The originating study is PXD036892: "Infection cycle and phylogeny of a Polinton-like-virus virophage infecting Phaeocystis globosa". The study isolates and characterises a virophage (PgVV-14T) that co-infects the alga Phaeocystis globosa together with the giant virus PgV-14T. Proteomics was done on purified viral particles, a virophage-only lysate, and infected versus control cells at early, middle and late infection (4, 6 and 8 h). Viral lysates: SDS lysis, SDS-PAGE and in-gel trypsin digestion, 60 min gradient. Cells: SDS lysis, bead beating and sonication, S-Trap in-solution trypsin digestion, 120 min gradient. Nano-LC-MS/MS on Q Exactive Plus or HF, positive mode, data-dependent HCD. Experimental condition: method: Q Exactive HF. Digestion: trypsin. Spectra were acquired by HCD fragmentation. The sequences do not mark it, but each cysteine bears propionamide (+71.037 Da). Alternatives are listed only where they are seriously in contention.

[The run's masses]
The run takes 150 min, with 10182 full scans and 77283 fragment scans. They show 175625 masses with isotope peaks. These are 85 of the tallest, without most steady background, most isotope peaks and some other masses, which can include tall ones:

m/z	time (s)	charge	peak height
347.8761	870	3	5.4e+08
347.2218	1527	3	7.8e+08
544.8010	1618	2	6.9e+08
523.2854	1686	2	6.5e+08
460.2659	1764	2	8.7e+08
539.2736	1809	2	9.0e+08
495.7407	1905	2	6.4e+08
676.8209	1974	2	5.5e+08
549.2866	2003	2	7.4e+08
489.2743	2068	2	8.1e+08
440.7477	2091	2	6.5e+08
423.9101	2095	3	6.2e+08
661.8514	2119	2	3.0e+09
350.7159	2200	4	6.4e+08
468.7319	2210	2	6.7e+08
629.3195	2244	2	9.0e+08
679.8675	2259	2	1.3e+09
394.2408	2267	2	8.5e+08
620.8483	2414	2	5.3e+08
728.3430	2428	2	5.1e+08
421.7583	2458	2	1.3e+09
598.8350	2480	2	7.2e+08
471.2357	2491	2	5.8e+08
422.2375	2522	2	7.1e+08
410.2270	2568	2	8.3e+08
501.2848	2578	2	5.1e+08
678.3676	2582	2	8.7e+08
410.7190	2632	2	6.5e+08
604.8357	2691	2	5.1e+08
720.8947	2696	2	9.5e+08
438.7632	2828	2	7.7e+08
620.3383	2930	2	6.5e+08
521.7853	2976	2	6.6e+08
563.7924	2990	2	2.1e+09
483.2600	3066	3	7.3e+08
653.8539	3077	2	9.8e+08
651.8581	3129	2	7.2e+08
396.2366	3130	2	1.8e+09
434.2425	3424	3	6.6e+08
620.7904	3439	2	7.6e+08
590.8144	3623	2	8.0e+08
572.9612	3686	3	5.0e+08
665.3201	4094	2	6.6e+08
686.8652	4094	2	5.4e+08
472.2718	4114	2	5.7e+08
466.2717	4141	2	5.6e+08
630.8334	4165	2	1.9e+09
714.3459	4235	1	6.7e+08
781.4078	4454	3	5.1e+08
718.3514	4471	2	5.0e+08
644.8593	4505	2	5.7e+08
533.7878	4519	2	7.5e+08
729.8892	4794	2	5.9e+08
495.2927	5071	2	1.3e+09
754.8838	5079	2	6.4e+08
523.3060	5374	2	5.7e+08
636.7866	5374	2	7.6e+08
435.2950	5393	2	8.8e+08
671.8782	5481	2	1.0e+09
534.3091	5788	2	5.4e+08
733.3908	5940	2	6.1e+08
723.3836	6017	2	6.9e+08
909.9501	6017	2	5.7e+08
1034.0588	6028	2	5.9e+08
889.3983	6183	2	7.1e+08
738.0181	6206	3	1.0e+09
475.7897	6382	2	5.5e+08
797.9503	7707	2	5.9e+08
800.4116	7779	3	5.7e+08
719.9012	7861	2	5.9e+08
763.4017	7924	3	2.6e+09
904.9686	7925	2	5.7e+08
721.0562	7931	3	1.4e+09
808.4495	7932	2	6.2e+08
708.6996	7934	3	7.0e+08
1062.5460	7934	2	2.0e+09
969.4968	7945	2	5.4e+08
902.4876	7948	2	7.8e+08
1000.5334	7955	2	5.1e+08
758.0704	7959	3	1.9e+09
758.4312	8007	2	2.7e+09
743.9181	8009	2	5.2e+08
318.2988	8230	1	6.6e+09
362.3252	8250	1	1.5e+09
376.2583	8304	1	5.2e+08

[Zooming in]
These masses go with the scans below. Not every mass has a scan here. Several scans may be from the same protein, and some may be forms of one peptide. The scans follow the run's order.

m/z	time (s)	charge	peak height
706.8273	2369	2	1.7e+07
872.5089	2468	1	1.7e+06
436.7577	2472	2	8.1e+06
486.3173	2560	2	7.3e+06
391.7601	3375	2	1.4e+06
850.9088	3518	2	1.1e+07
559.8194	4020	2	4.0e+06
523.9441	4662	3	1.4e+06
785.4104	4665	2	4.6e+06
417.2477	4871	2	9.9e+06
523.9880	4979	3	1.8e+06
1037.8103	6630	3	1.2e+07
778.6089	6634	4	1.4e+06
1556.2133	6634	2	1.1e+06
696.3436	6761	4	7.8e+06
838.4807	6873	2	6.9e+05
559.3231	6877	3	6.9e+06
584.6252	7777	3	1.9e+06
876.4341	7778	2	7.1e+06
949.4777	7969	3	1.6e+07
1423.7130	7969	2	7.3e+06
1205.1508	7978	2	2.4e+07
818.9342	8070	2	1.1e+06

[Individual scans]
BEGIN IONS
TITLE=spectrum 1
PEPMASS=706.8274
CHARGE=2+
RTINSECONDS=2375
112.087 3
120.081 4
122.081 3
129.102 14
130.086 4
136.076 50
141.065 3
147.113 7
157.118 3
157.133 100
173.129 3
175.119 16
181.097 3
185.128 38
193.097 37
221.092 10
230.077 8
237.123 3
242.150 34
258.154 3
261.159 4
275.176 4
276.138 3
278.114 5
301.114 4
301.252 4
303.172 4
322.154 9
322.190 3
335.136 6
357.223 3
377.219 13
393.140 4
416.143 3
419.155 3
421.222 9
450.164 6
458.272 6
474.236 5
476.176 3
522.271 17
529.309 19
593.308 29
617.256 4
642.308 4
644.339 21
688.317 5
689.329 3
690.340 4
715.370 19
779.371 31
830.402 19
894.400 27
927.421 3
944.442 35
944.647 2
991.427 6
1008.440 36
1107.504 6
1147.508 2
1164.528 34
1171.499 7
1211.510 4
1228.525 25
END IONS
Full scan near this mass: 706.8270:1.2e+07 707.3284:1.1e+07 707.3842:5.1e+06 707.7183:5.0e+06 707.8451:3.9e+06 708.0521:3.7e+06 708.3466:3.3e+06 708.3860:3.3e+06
Proposed peptides:
- AIGYNDADATVM(+15.99)R (0.99)
Fragment matches: imm. R-NH3 at 112.087, imm. Y at 136.076, a2 at 157.133, y1 at 175.119, b2 at 185.128, int(GY-CO) at 193.097, int(GY) at 221.092, int(ND) at 230.077, b3 at 242.150, y2-CH4SO at 258.154, int(YN) at 278.114, int(NDA) at 301.114, y2 at 322.154, int(GYN) at 335.136, y3-CH4SO at 357.223, int(YND) at 393.140, int(NDAD) at 416.143, y3 at 421.222, int(GYND) at 450.164, y4-CH4SO at 458.272, y4 at 522.271, y5-CH4SO at 529.309, y5 at 593.308, b6-NH3 at 617.256, y6-CH4SO at 644.339, y7-CH4SO at 715.370, y7 at 779.371, y8-CH4SO at 830.402, y8 at 894.400, y9-CH4SO at 944.442, y9 at 1008.440, y10-CH4SO at 1107.504, y11-CH4SO at 1164.528, y10 at 1171.499, y11 at 1228.525

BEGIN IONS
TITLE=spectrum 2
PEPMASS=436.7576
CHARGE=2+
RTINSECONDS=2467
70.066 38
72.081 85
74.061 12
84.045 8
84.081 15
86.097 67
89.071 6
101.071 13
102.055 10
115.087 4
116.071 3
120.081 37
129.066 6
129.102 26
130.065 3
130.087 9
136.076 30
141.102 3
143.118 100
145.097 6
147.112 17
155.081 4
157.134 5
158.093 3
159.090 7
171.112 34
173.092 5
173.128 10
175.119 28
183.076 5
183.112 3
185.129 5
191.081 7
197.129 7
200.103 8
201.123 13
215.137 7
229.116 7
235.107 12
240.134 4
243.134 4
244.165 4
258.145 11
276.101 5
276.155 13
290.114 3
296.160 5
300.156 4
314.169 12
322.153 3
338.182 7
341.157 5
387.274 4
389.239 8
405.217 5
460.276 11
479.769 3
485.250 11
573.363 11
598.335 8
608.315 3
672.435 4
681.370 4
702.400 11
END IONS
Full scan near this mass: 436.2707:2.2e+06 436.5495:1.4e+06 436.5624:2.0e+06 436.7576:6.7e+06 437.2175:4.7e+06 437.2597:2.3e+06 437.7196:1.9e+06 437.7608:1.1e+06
Proposed peptides:
- AVEIAIEK (0.99)
Fragment matches: imm. V at 72.081, imm. E-H2O at 84.045, imm. K-NH3 at 84.081, imm. L/I at 86.097, imm. E at 102.055, y1-H2O at 129.102, y1-NH3 at 130.087, a2 at 143.118, y1 at 147.112, int(IA-CO) at 157.134, b2 at 171.112, int(IA) at 185.129, int(VE-CO) at 201.123, int(EI-CO) at 215.137, int(VE) at 229.116, int(EI) at 243.134, y2-H2O at 258.145, y2 at 276.155, int(EIA-H2O) at 296.160, b3 at 300.156, int(EIA) at 314.169, y3 at 389.239, y4 at 460.276, y5 at 573.363, y6 at 702.400

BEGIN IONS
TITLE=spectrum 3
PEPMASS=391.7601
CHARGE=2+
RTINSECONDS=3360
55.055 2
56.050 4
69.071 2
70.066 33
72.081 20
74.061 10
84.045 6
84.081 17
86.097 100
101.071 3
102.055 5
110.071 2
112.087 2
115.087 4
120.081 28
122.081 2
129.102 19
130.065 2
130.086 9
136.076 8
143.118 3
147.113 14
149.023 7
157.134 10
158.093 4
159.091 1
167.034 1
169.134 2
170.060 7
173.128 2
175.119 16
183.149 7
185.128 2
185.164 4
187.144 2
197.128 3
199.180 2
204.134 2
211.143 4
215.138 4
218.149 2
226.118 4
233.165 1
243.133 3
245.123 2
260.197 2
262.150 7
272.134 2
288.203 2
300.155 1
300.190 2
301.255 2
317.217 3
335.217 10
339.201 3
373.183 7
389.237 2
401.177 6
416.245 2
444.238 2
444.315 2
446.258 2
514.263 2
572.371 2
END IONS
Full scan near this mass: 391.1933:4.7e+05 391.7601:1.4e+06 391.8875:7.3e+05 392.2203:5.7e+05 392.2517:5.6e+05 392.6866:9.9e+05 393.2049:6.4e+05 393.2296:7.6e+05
Proposed peptides:
- LPQLLAK (0.98)
Fragment matches: imm. P at 70.066, imm. Q-NH3 at 84.045, imm. K-NH3 at 84.081, imm. L/I at 86.097, imm. Q at 101.071, y1-H2O at 129.102, y1-NH3 at 130.086, y1 at 147.113, int(LA-CO) at 157.134, a2 at 183.149, int(LA) at 185.128, b2 at 211.143, y2 at 218.149, int(PQ) at 226.118, y6 2+ at 335.217, b3 at 339.201, y4 at 444.315, y5 at 572.371
Looks chimeric with: RDELTLEGIK/3 at m/z 391.89, with y2 at 260.197, b2 at 272.134, y3 at 317.217, b3 at 401.177, y4 at 446.258, b4 at 514.263

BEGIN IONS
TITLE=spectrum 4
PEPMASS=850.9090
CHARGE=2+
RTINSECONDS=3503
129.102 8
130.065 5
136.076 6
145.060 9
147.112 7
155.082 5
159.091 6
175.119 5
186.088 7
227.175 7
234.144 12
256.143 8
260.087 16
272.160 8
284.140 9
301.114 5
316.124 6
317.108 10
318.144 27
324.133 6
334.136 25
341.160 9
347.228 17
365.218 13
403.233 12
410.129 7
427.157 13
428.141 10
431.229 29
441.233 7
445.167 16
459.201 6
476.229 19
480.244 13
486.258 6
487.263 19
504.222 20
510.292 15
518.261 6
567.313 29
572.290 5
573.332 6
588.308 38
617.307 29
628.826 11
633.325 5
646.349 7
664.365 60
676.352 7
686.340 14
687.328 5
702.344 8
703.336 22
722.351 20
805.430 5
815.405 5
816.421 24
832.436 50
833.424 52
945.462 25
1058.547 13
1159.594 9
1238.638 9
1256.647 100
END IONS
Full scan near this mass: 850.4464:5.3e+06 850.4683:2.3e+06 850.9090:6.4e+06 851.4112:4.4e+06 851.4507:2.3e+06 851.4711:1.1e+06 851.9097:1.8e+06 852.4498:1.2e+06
Proposed peptides:
- SGDGQPTLEIDTPTGGR (0.99)
Fragment matches: b2 at 145.060, y1 at 175.119, b3 at 260.087, int(DGQ) at 301.114, b4 at 317.108, b5-H2O at 427.157, b5-NH3 at 428.141, int(PTLE) at 441.233, b5 at 445.167, y5 at 487.263, y6 at 588.308, y12 2+ at 628.826, y7 at 703.336, y8 at 816.421, y9 at 945.462, y10 at 1058.547, y11 at 1159.594, y12-H2O at 1238.638, y12 at 1256.647

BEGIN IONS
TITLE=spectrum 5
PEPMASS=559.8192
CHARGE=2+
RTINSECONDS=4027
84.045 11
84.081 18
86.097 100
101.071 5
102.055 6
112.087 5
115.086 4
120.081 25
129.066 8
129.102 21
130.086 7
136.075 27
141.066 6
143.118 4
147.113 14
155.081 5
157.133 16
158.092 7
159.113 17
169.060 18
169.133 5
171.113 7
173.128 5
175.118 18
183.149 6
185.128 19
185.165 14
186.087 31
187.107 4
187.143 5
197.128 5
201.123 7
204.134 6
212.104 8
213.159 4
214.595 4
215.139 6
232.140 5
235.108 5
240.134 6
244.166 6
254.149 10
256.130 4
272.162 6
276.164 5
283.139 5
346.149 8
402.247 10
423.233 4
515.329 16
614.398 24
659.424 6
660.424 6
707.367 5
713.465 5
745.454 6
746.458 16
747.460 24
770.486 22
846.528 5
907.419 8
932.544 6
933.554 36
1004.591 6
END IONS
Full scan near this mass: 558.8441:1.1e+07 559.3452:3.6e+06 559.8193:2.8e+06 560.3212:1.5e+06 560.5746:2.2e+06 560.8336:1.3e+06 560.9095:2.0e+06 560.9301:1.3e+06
Proposed peptides:
- GQYGVVLAVGR (0.99)
Fragment matches: imm. Q-NH3 at 84.045, imm. L/I at 86.097, imm. Q at 101.071, imm. R-NH3 at 112.087, imm. Y at 136.075, int(AV-CO) at 143.118, int(LA-CO) at 157.133, a2 at 158.092, b2-NH3 at 169.060, int(AV) at 171.113, y1 at 175.118, int(LA) at 185.128, int(VL-CO) at 185.165, b2 at 186.087, int(VL) at 213.159, y2 at 232.140, y4 at 402.247, y5 at 515.329, y6 at 614.398, y7 at 713.465, y8 at 770.486, y9 at 933.554

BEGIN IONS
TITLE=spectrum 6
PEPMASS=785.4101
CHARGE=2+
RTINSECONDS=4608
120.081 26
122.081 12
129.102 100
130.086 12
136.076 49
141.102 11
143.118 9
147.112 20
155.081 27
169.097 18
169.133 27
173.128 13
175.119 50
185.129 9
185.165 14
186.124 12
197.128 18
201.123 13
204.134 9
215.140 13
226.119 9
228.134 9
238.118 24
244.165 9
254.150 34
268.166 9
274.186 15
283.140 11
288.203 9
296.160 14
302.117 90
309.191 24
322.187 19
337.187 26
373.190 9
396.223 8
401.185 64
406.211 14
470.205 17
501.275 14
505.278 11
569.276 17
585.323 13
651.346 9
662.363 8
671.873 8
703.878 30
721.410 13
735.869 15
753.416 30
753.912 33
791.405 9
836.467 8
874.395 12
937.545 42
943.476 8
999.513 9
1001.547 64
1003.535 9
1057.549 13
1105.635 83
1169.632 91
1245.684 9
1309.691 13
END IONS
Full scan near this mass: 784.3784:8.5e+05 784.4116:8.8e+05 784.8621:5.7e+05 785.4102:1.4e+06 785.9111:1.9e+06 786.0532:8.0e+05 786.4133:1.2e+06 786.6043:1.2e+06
Proposed peptides:
- VPGM(+15.99)PAPIENM(+15.99)ILR (0.99)
Fragment matches: a2 at 169.133, y1 at 175.119, b2 at 197.128, b3 at 254.150, y2 at 288.203, int(PGM(+15.99)) at 302.117, b4-CH4SO at 337.187, a4 at 373.190, b4 at 401.185, int(PGM(+15.99)PA) at 470.205, y8 2+ at 501.275, b6-CH4SO at 505.278, b6 at 569.276, y10 2+ at 585.323, y5 at 662.363, y13-CH4SO 2+ at 703.878, y13 2+ at 735.869, y6 at 791.405, y8-CH4SO at 937.545, y8 at 1001.547, y10-CH4SO at 1105.635, y10 at 1169.632, y12-CH4SO at 1309.691

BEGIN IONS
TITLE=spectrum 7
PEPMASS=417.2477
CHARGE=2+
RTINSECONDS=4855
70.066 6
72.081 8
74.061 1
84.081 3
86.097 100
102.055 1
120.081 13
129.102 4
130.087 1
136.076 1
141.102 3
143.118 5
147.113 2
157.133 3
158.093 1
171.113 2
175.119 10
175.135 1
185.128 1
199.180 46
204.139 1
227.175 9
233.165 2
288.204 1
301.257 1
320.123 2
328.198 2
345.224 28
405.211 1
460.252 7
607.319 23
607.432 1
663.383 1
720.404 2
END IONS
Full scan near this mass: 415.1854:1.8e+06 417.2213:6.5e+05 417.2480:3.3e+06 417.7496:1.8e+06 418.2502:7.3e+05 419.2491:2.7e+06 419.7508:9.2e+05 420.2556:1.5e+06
Proposed peptides:
- LLFDGIR (0.95)
Fragment matches: imm. L/I at 86.097, imm. F at 120.081, int(GI-CO) at 143.118, y1-NH3 at 158.093, int(GI) at 171.113, y1 at 175.119, a2 at 199.180, b2 at 227.175, y2 at 288.204, int(FDG) at 320.123, y3-NH3 at 328.198, y3 at 345.224, y4 at 460.252, y5 at 607.319, y6 at 720.404

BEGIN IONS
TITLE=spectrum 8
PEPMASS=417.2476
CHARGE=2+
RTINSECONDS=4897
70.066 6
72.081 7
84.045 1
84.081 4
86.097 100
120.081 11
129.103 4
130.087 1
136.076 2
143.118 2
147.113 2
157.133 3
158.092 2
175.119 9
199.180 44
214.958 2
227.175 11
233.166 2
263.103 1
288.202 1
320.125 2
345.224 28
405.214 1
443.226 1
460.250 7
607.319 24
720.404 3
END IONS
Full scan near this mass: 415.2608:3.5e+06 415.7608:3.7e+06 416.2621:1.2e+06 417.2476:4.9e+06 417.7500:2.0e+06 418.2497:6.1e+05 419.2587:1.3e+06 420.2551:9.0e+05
Same precursor as scan 7. Shared peaks include scan 7's b2, y1, y2, y3, y4, y5 and y6.
Proposed peptides:
- LLFDGIR (0.95)
Fragment matches: imm. L/I at 86.097, imm. F at 120.081, y1-NH3 at 158.092, y1 at 175.119, a2 at 199.180, b2 at 227.175, int(FD) at 263.103, y2 at 288.202, int(FDG) at 320.125, y3 at 345.224, y4-NH3 at 443.226, y4 at 460.250, y5 at 607.319, y6 at 720.404

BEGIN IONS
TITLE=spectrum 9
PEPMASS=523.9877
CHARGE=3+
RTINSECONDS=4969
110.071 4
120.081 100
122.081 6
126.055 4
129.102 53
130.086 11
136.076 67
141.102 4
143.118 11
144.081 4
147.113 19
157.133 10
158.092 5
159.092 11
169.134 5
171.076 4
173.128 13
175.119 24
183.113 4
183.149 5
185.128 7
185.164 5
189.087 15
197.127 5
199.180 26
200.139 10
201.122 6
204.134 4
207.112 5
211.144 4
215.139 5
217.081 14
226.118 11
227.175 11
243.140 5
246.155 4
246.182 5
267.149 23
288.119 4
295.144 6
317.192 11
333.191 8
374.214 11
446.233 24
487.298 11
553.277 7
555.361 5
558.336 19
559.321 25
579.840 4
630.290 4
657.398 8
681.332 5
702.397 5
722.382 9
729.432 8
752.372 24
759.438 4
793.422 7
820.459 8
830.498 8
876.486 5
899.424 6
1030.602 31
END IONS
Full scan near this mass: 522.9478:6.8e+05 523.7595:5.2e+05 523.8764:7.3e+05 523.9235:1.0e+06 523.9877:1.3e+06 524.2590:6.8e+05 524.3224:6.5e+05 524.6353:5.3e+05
Proposed peptides:
- ILANKPLYVALAQR (0.99)
Fragment matches: imm. Y at 136.076, y1-NH3 at 158.092, y1 at 175.119, a2 at 199.180, b2 at 227.175, y3 at 374.214, y4 at 487.298, y5 at 558.336, y6 at 657.398, y7 at 820.459, y9 at 1030.602

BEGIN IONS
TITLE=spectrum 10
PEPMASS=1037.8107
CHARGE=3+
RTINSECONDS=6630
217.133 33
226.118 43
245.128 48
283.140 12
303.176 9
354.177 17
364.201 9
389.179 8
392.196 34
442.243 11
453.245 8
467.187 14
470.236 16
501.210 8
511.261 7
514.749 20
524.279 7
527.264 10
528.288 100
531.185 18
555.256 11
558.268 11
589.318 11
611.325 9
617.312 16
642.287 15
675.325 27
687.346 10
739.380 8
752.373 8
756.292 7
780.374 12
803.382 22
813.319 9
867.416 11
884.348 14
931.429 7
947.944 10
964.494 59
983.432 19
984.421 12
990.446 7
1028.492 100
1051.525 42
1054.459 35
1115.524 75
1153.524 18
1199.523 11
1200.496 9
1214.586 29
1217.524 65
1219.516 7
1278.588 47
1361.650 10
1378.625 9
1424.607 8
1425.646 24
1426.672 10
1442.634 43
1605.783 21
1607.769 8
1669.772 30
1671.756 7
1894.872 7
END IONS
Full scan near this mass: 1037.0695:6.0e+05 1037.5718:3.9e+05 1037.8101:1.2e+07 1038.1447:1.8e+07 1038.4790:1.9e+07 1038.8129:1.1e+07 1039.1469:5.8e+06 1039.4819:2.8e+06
Proposed peptides:
- GPDGGM(+15.99)PGQAVAYPGAPFFYSPQQM(+15.99)PQQR (0.99)
Fragment matches: int(PF-CO) at 217.133, int(PQ) at 226.118, int(PF) at 245.128, int(PGQ) at 283.140, y2 at 303.176, int(PQQ) at 354.177, int(AYPG) at 389.179, int(PFF) at 392.196, int(PGQAV) at 453.245, b6-CH4SO at 467.187, int(PGAPF) at 470.236, int(PQQM(+15.99)) at 501.210, y4-NH3 at 511.261, y8 2+ at 514.749, int(PGQAVA) at 524.279, y4 at 528.288, b6 at 531.185, int(PFFY) at 555.256, y9 2+ at 558.268, y5-CH4SO at 611.325, int(PGAPFF) at 617.312, int(PFFYS) at 642.287, y5 at 675.325, y6-CH4SO at 739.380, y6 at 803.382, b9 at 813.319, b10 at 884.348, y16 2+ at 947.944, y8-CH4SO at 964.494, b11 at 983.432, y8 at 1028.492, y9-CH4SO at 1051.525, b12 at 1054.459, y9 at 1115.524, b13-CH4SO at 1153.524, b13-H2O at 1199.523, b13-NH3 at 1200.496, y10-CH4SO at 1214.586, b13 at 1217.524, y10 at 1278.588, y11-CH4SO at 1361.650, y11 at 1425.646, b16 at 1442.634, y13-CH4SO at 1605.783, y13 at 1669.772, y16 at 1894.872

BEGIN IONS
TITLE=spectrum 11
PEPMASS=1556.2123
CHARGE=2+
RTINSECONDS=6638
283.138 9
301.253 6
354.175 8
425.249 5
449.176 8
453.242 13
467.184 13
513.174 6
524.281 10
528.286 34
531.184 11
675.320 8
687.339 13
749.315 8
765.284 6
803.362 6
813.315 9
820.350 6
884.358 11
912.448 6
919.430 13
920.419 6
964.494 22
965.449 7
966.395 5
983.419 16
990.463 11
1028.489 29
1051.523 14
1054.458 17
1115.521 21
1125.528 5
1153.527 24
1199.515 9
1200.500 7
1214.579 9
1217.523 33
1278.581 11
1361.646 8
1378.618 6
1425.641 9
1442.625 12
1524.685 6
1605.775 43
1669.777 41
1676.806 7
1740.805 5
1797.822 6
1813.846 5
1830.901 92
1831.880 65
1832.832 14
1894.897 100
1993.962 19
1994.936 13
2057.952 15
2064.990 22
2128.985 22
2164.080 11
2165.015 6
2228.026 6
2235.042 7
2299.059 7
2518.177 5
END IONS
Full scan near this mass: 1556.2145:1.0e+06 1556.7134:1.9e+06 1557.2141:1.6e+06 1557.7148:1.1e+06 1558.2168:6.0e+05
The same neutral mass as scan 10, in a different charge state and at about the same time. The peaks in common include that scan's y4, y5, y8, y9, y10, y11, y13 and y16.
Proposed peptides:
- GPDGGM(+15.99)PGQAVAYPGAPFFYSPQQM(+15.99)PQQR (0.99)
Fragment matches: int(PGQ) at 283.138, int(PQQ) at 354.175, int(PGQAV) at 453.242, b6-CH4SO at 467.184, b6-H2O at 513.174, int(PGQAVA) at 524.281, y4 at 528.286, b6 at 531.184, y5 at 675.320, b9-CH4SO at 749.315, b9 at 813.315, b10-CH4SO at 820.350, b10 at 884.358, y8-CH4SO at 964.494, b11-NH3 at 966.395, b11 at 983.419, b12-CH4SO at 990.463, y8 at 1028.489, y9-CH4SO at 1051.523, b12 at 1054.458, y9 at 1115.521, b13-CH4SO at 1153.527, b13-H2O at 1199.515, b13-NH3 at 1200.500, y10-CH4SO at 1214.579, b13 at 1217.523, y10 at 1278.581, y11-CH4SO at 1361.646, y11 at 1425.641, b16 at 1442.625, y13-CH4SO at 1605.775, y13 at 1669.777, y14-CH4SO at 1676.806, y14 at 1740.805, y15 at 1797.822, y16 at 1894.897, y17 at 2057.952, y18-CH4SO at 2064.990, y18 at 2128.985, y19 at 2228.026, y20 at 2299.059

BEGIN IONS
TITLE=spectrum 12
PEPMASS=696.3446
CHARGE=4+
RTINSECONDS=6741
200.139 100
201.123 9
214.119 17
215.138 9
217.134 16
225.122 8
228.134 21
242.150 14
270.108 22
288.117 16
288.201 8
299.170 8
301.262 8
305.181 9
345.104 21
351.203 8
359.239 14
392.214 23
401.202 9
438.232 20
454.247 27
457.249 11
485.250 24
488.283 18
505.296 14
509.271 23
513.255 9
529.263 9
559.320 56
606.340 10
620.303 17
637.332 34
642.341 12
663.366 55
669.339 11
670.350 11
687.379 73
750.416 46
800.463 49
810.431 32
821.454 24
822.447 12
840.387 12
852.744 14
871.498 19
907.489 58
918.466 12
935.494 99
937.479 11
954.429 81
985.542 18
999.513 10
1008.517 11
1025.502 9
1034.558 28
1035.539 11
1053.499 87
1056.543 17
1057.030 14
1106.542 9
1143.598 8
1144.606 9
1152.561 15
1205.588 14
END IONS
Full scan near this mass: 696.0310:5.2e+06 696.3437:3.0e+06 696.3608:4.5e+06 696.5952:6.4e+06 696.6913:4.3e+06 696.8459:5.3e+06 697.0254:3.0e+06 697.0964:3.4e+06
Proposed peptides:
- NLDDNVDDEKLREAFTPFGTISSAK (0.90)
Fragment matches: a2 at 200.139, y2-NH3 at 201.123, b2 at 228.134, y3 at 305.181, int(DDN) at 345.104, y4 at 392.214, y9 2+ at 454.247, y5 at 505.296, y6 at 606.340, y7 at 663.366, y13-H2O 2+ at 669.339, y8 at 810.431, y9 at 907.489, y19 2+ at 1056.543

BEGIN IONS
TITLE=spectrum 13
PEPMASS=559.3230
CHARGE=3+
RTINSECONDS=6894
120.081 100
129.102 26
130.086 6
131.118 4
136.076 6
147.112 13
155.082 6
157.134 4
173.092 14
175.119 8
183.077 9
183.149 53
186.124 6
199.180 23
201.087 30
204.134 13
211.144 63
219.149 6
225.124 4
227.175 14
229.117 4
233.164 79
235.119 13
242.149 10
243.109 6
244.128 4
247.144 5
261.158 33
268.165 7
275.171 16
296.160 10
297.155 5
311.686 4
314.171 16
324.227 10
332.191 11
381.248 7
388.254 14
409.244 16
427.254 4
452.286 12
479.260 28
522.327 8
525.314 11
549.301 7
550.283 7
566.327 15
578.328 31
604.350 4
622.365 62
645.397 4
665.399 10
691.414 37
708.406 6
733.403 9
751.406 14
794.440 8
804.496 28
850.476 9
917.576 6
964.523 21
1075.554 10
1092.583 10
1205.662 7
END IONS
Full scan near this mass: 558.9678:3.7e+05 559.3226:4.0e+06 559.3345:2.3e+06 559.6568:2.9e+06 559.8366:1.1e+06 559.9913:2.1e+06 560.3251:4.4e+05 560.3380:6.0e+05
Proposed peptides:
- LFPLIQNVEPHLAGK (0.99)
Fragment matches: imm. F at 120.081, y1-H2O at 129.102, y1-NH3 at 130.086, y1 at 147.112, int(PL-CO) at 183.149, y2-H2O at 186.124, int(LI-CO) at 199.180, y2 at 204.134, int(PL) at 211.144, int(LI) at 227.175, int(VE) at 229.117, a2 at 233.164, int(PH) at 235.119, int(IQ) at 242.149, int(QN) at 243.109, b2 at 261.158, y3 at 275.171, y6 2+ at 311.686, int(PLI) at 324.227, y4 at 388.254, int(PLIQ) at 452.286, y5 at 525.314, int(PLIQN) at 566.327, y6 at 622.365, int(PLIQNV) at 665.399, y13 2+ at 708.406, y7-H2O at 733.403, y7 at 751.406, y8 at 850.476, y9 at 964.523, y10-NH3 at 1075.554, y10 at 1092.583, y11 at 1205.662

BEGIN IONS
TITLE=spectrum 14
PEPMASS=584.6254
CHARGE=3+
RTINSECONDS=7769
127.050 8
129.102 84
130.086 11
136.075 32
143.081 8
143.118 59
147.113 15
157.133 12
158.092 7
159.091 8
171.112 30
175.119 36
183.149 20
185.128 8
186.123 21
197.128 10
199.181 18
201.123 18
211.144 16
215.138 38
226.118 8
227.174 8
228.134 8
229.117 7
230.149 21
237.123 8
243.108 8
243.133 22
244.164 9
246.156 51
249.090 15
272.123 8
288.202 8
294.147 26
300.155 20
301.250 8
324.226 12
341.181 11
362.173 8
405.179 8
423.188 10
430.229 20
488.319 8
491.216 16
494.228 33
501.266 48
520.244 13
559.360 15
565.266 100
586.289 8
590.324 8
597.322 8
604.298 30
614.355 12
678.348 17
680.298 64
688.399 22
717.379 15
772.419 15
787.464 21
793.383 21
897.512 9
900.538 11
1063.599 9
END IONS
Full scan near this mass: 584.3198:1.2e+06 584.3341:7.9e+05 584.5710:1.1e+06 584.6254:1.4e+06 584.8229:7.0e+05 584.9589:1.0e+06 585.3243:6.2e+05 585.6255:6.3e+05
Proposed peptides:
- TM(+15.99)LELLNQLDGFDAR (0.99)
Fragment matches: y1-NH3 at 158.092, y1 at 175.119, y2 at 246.156, b2 at 249.090, b3 at 362.173, b4 at 491.216, y5 at 565.266, b5-H2O at 586.289, b5 at 604.298, y6 at 680.298, b6 at 717.379, y7 at 793.383

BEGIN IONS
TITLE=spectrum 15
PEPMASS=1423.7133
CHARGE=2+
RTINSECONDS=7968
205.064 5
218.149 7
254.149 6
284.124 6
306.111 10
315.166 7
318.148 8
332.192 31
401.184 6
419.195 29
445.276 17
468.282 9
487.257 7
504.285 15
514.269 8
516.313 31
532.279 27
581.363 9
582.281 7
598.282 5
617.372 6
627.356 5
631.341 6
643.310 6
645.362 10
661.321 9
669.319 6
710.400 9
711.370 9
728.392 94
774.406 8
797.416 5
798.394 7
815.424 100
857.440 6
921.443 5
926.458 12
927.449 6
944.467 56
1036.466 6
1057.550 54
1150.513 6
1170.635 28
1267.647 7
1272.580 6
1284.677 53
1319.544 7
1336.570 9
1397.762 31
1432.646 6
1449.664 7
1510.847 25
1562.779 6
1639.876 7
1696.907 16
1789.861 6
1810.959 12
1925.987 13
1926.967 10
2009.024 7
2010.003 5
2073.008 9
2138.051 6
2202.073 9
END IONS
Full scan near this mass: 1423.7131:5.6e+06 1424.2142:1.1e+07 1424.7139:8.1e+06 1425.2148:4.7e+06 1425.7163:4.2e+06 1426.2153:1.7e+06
Proposed peptides:
- ITGM(+15.99)LLEM(+15.99)DNGELLNLLESPDALNAK (0.99)
Fragment matches: int(GM(+15.99)) at 205.064, y2 at 218.149, b3-H2O at 254.149, int(PDA) at 284.124, int(TGM(+15.99)) at 306.111, y3-NH3 at 315.166, int(GM(+15.99)L) at 318.148, y3 at 332.192, b4-H2O at 401.184, b4 at 419.195, y4 at 445.276, b5-CH4SO at 468.282, a5 at 504.285, b5-H2O at 514.269, y5 at 516.313, b5 at 532.279, b6-CH4SO at 581.363, a6 at 617.372, b6-H2O at 627.356, y6 at 631.341, b6 at 645.362, y7-NH3 at 711.370, y7 at 728.392, b7 at 774.406, y8-H2O at 797.416, y8-NH3 at 798.394, y8 at 815.424, b8-CH4SO at 857.440, b8 at 921.443, y9-H2O at 926.458, y9 at 944.467, b9 at 1036.466, y10 at 1057.550, b10 at 1150.513, y11 at 1170.635, y12-NH3 at 1267.647, b12-CH4SO at 1272.580, y12 at 1284.677, b12-NH3 at 1319.544, b12 at 1336.570, y13 at 1397.762, b13 at 1449.664, y14 at 1510.847, y15 at 1639.876, y16 at 1696.907, b16 at 1789.861, y17 at 1810.959, y18 at 1925.987, y19-CH4SO at 2009.024, y19 at 2073.008, y20-CH4SO at 2138.051, y20 at 2202.073

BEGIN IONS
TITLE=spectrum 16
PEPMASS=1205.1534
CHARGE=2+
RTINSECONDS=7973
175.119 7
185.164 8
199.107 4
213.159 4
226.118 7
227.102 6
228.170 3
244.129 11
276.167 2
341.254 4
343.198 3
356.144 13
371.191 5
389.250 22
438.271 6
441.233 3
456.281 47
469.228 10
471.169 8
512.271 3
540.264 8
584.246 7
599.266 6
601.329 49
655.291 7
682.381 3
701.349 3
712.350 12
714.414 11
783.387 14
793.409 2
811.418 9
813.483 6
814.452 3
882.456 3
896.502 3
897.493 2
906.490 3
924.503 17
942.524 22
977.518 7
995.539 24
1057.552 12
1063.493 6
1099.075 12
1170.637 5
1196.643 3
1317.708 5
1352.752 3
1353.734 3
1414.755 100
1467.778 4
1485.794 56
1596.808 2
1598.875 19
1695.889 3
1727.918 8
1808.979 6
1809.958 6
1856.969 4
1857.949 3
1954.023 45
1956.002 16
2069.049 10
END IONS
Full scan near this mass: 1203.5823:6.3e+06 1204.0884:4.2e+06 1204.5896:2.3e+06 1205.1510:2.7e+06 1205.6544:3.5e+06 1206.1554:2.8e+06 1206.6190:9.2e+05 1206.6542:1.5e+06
Proposed peptides: no peptide assigned

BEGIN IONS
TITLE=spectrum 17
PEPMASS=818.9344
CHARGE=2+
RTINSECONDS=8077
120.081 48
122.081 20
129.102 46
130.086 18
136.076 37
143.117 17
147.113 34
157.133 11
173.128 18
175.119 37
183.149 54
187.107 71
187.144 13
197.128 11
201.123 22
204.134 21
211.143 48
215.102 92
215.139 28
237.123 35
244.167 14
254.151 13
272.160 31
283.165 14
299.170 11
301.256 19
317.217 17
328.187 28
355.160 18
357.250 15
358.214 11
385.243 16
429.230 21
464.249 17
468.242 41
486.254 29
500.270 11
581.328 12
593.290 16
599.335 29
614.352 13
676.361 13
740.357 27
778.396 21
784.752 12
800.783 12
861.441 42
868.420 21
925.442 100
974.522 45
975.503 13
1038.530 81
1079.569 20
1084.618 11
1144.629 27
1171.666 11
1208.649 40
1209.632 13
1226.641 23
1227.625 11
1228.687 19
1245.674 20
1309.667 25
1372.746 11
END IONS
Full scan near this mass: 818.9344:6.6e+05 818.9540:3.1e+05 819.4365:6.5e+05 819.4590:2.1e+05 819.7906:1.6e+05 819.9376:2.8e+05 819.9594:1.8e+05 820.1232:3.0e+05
Proposed peptides:
- DVLTGILGQFEM(+15.99)LGK (0.99)
Fragment matches: imm. F at 120.081, y1-H2O at 129.102, y1-NH3 at 130.086, y1 at 147.113, a2 at 187.107, int(LT-CO) at 187.144, int(LT-H2O) at 197.128, y2 at 204.134, b2 at 215.102, int(LT) at 215.139, int(LTG-H2O) at 254.151, int(LTG) at 272.160, int(LGQ) at 299.170, y3 at 317.217, b3 at 328.187, int(LTGI) at 385.243, b4 at 429.230, y4 at 464.249, b5-H2O at 468.242, b5 at 486.254, b6-H2O at 581.328, y5 at 593.290, b6 at 599.335, y6-CH4SO at 676.361, y6 at 740.357, y8-CH4SO at 861.441, y7 at 868.420, y8 at 925.442, y9-CH4SO at 974.522, y9 at 1038.530, y11-CH4SO at 1144.629, y11 at 1208.649, y12-CH4SO at 1245.674, y12 at 1309.667

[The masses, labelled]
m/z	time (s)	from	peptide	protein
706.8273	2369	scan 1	AIGYNDADATVM(+15.99)R	Uncharacterized protein (A0A7S0EI28)
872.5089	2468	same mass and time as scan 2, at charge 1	AVEIAIEK	Uncharacterized protein (A0A7S0EI28)
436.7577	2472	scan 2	AVEIAIEK	Uncharacterized protein (A0A7S0EI28)
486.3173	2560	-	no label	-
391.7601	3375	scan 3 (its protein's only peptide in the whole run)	LPQLLAK	Helicase C-terminal domain-containing protein (A0A7S0I0Q7) (rests on one peptide)
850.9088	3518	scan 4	SGDGQPTLEIDTPTGGR	Uncharacterized protein (A0A7S0EI28)
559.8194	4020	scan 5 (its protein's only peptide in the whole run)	GQYGVVLAVGR	Uncharacterized protein (A0A7S0H8Z3) (rests on one peptide)
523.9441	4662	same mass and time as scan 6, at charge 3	VPGM(+15.99)PAPIENM(+15.99)ILR	MPN domain-containing protein (A0A7S0F341)
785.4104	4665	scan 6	VPGM(+15.99)PAPIENM(+15.99)ILR	MPN domain-containing protein (A0A7S0F341)
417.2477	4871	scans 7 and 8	LLFDGIR	Uncharacterized protein (A0A7S0EI28)
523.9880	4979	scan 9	ILANKPLYVALAQR	Polyadenylate-binding protein (A0A7S0ETD6)
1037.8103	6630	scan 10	GPDGGM(+15.99)PGQAVAYPGAPFFYSPQQM(+15.99)PQQR	Polyadenylate-binding protein (A0A7S0ETD6)
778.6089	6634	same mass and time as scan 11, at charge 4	GPDGGM(+15.99)PGQAVAYPGAPFFYSPQQM(+15.99)PQQR	Polyadenylate-binding protein (A0A7S0ETD6)
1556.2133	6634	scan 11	GPDGGM(+15.99)PGQAVAYPGAPFFYSPQQM(+15.99)PQQR	Polyadenylate-binding protein (A0A7S0ETD6)
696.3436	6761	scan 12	NLDDNVDDEKLREAFTPFGTISSAK	Polyadenylate-binding protein (A0A7S0ETD6)
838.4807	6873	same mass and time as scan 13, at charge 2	LFPLIQNVEPHLAGK	Polyadenylate-binding protein (A0A7S0ETD6)
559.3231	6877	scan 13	LFPLIQNVEPHLAGK	Polyadenylate-binding protein (A0A7S0ETD6)
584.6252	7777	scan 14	TM(+15.99)LELLNQLDGFDAR	AAA+ ATPase domain-containing protein (A0A7S0EH91)
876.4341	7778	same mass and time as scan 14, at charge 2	TM(+15.99)LELLNQLDGFDAR	AAA+ ATPase domain-containing protein (A0A7S0EH91)
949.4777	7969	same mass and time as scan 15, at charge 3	ITGM(+15.99)LLEM(+15.99)DNGELLNLLESPDALNAK	Polyadenylate-binding protein (A0A7S0ETD6)
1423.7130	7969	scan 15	ITGM(+15.99)LLEM(+15.99)DNGELLNLLESPDALNAK	Polyadenylate-binding protein (A0A7S0ETD6)
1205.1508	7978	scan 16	no label	-
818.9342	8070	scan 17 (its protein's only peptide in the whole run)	DVLTGILGQFEM(+15.99)LGK	EIF-2B GDP-GTP exchange factor subunit epsilon (A0A7S0HFQ4) (rests on one peptide)

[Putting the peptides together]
- Scans 1, 2, 4, 7 and 8: 4 peptides of Uncharacterized protein (PANT1444_LOCUS8448, A0A7S0EI28, Phaeocystis antarctica). These scans cover residues 56-75, 101-117 and 132-139 of its 501 residues.
- Scans 9, 10, 11, 12, 13 and 15: 5 peptides of Polyadenylate-binding protein (PANT1444_LOCUS11531, A0A7S0ETD6, Phaeocystis antarctica). These scans cover residues 244-268, 302-315, 341-369 and 506-546 of its 572 residues.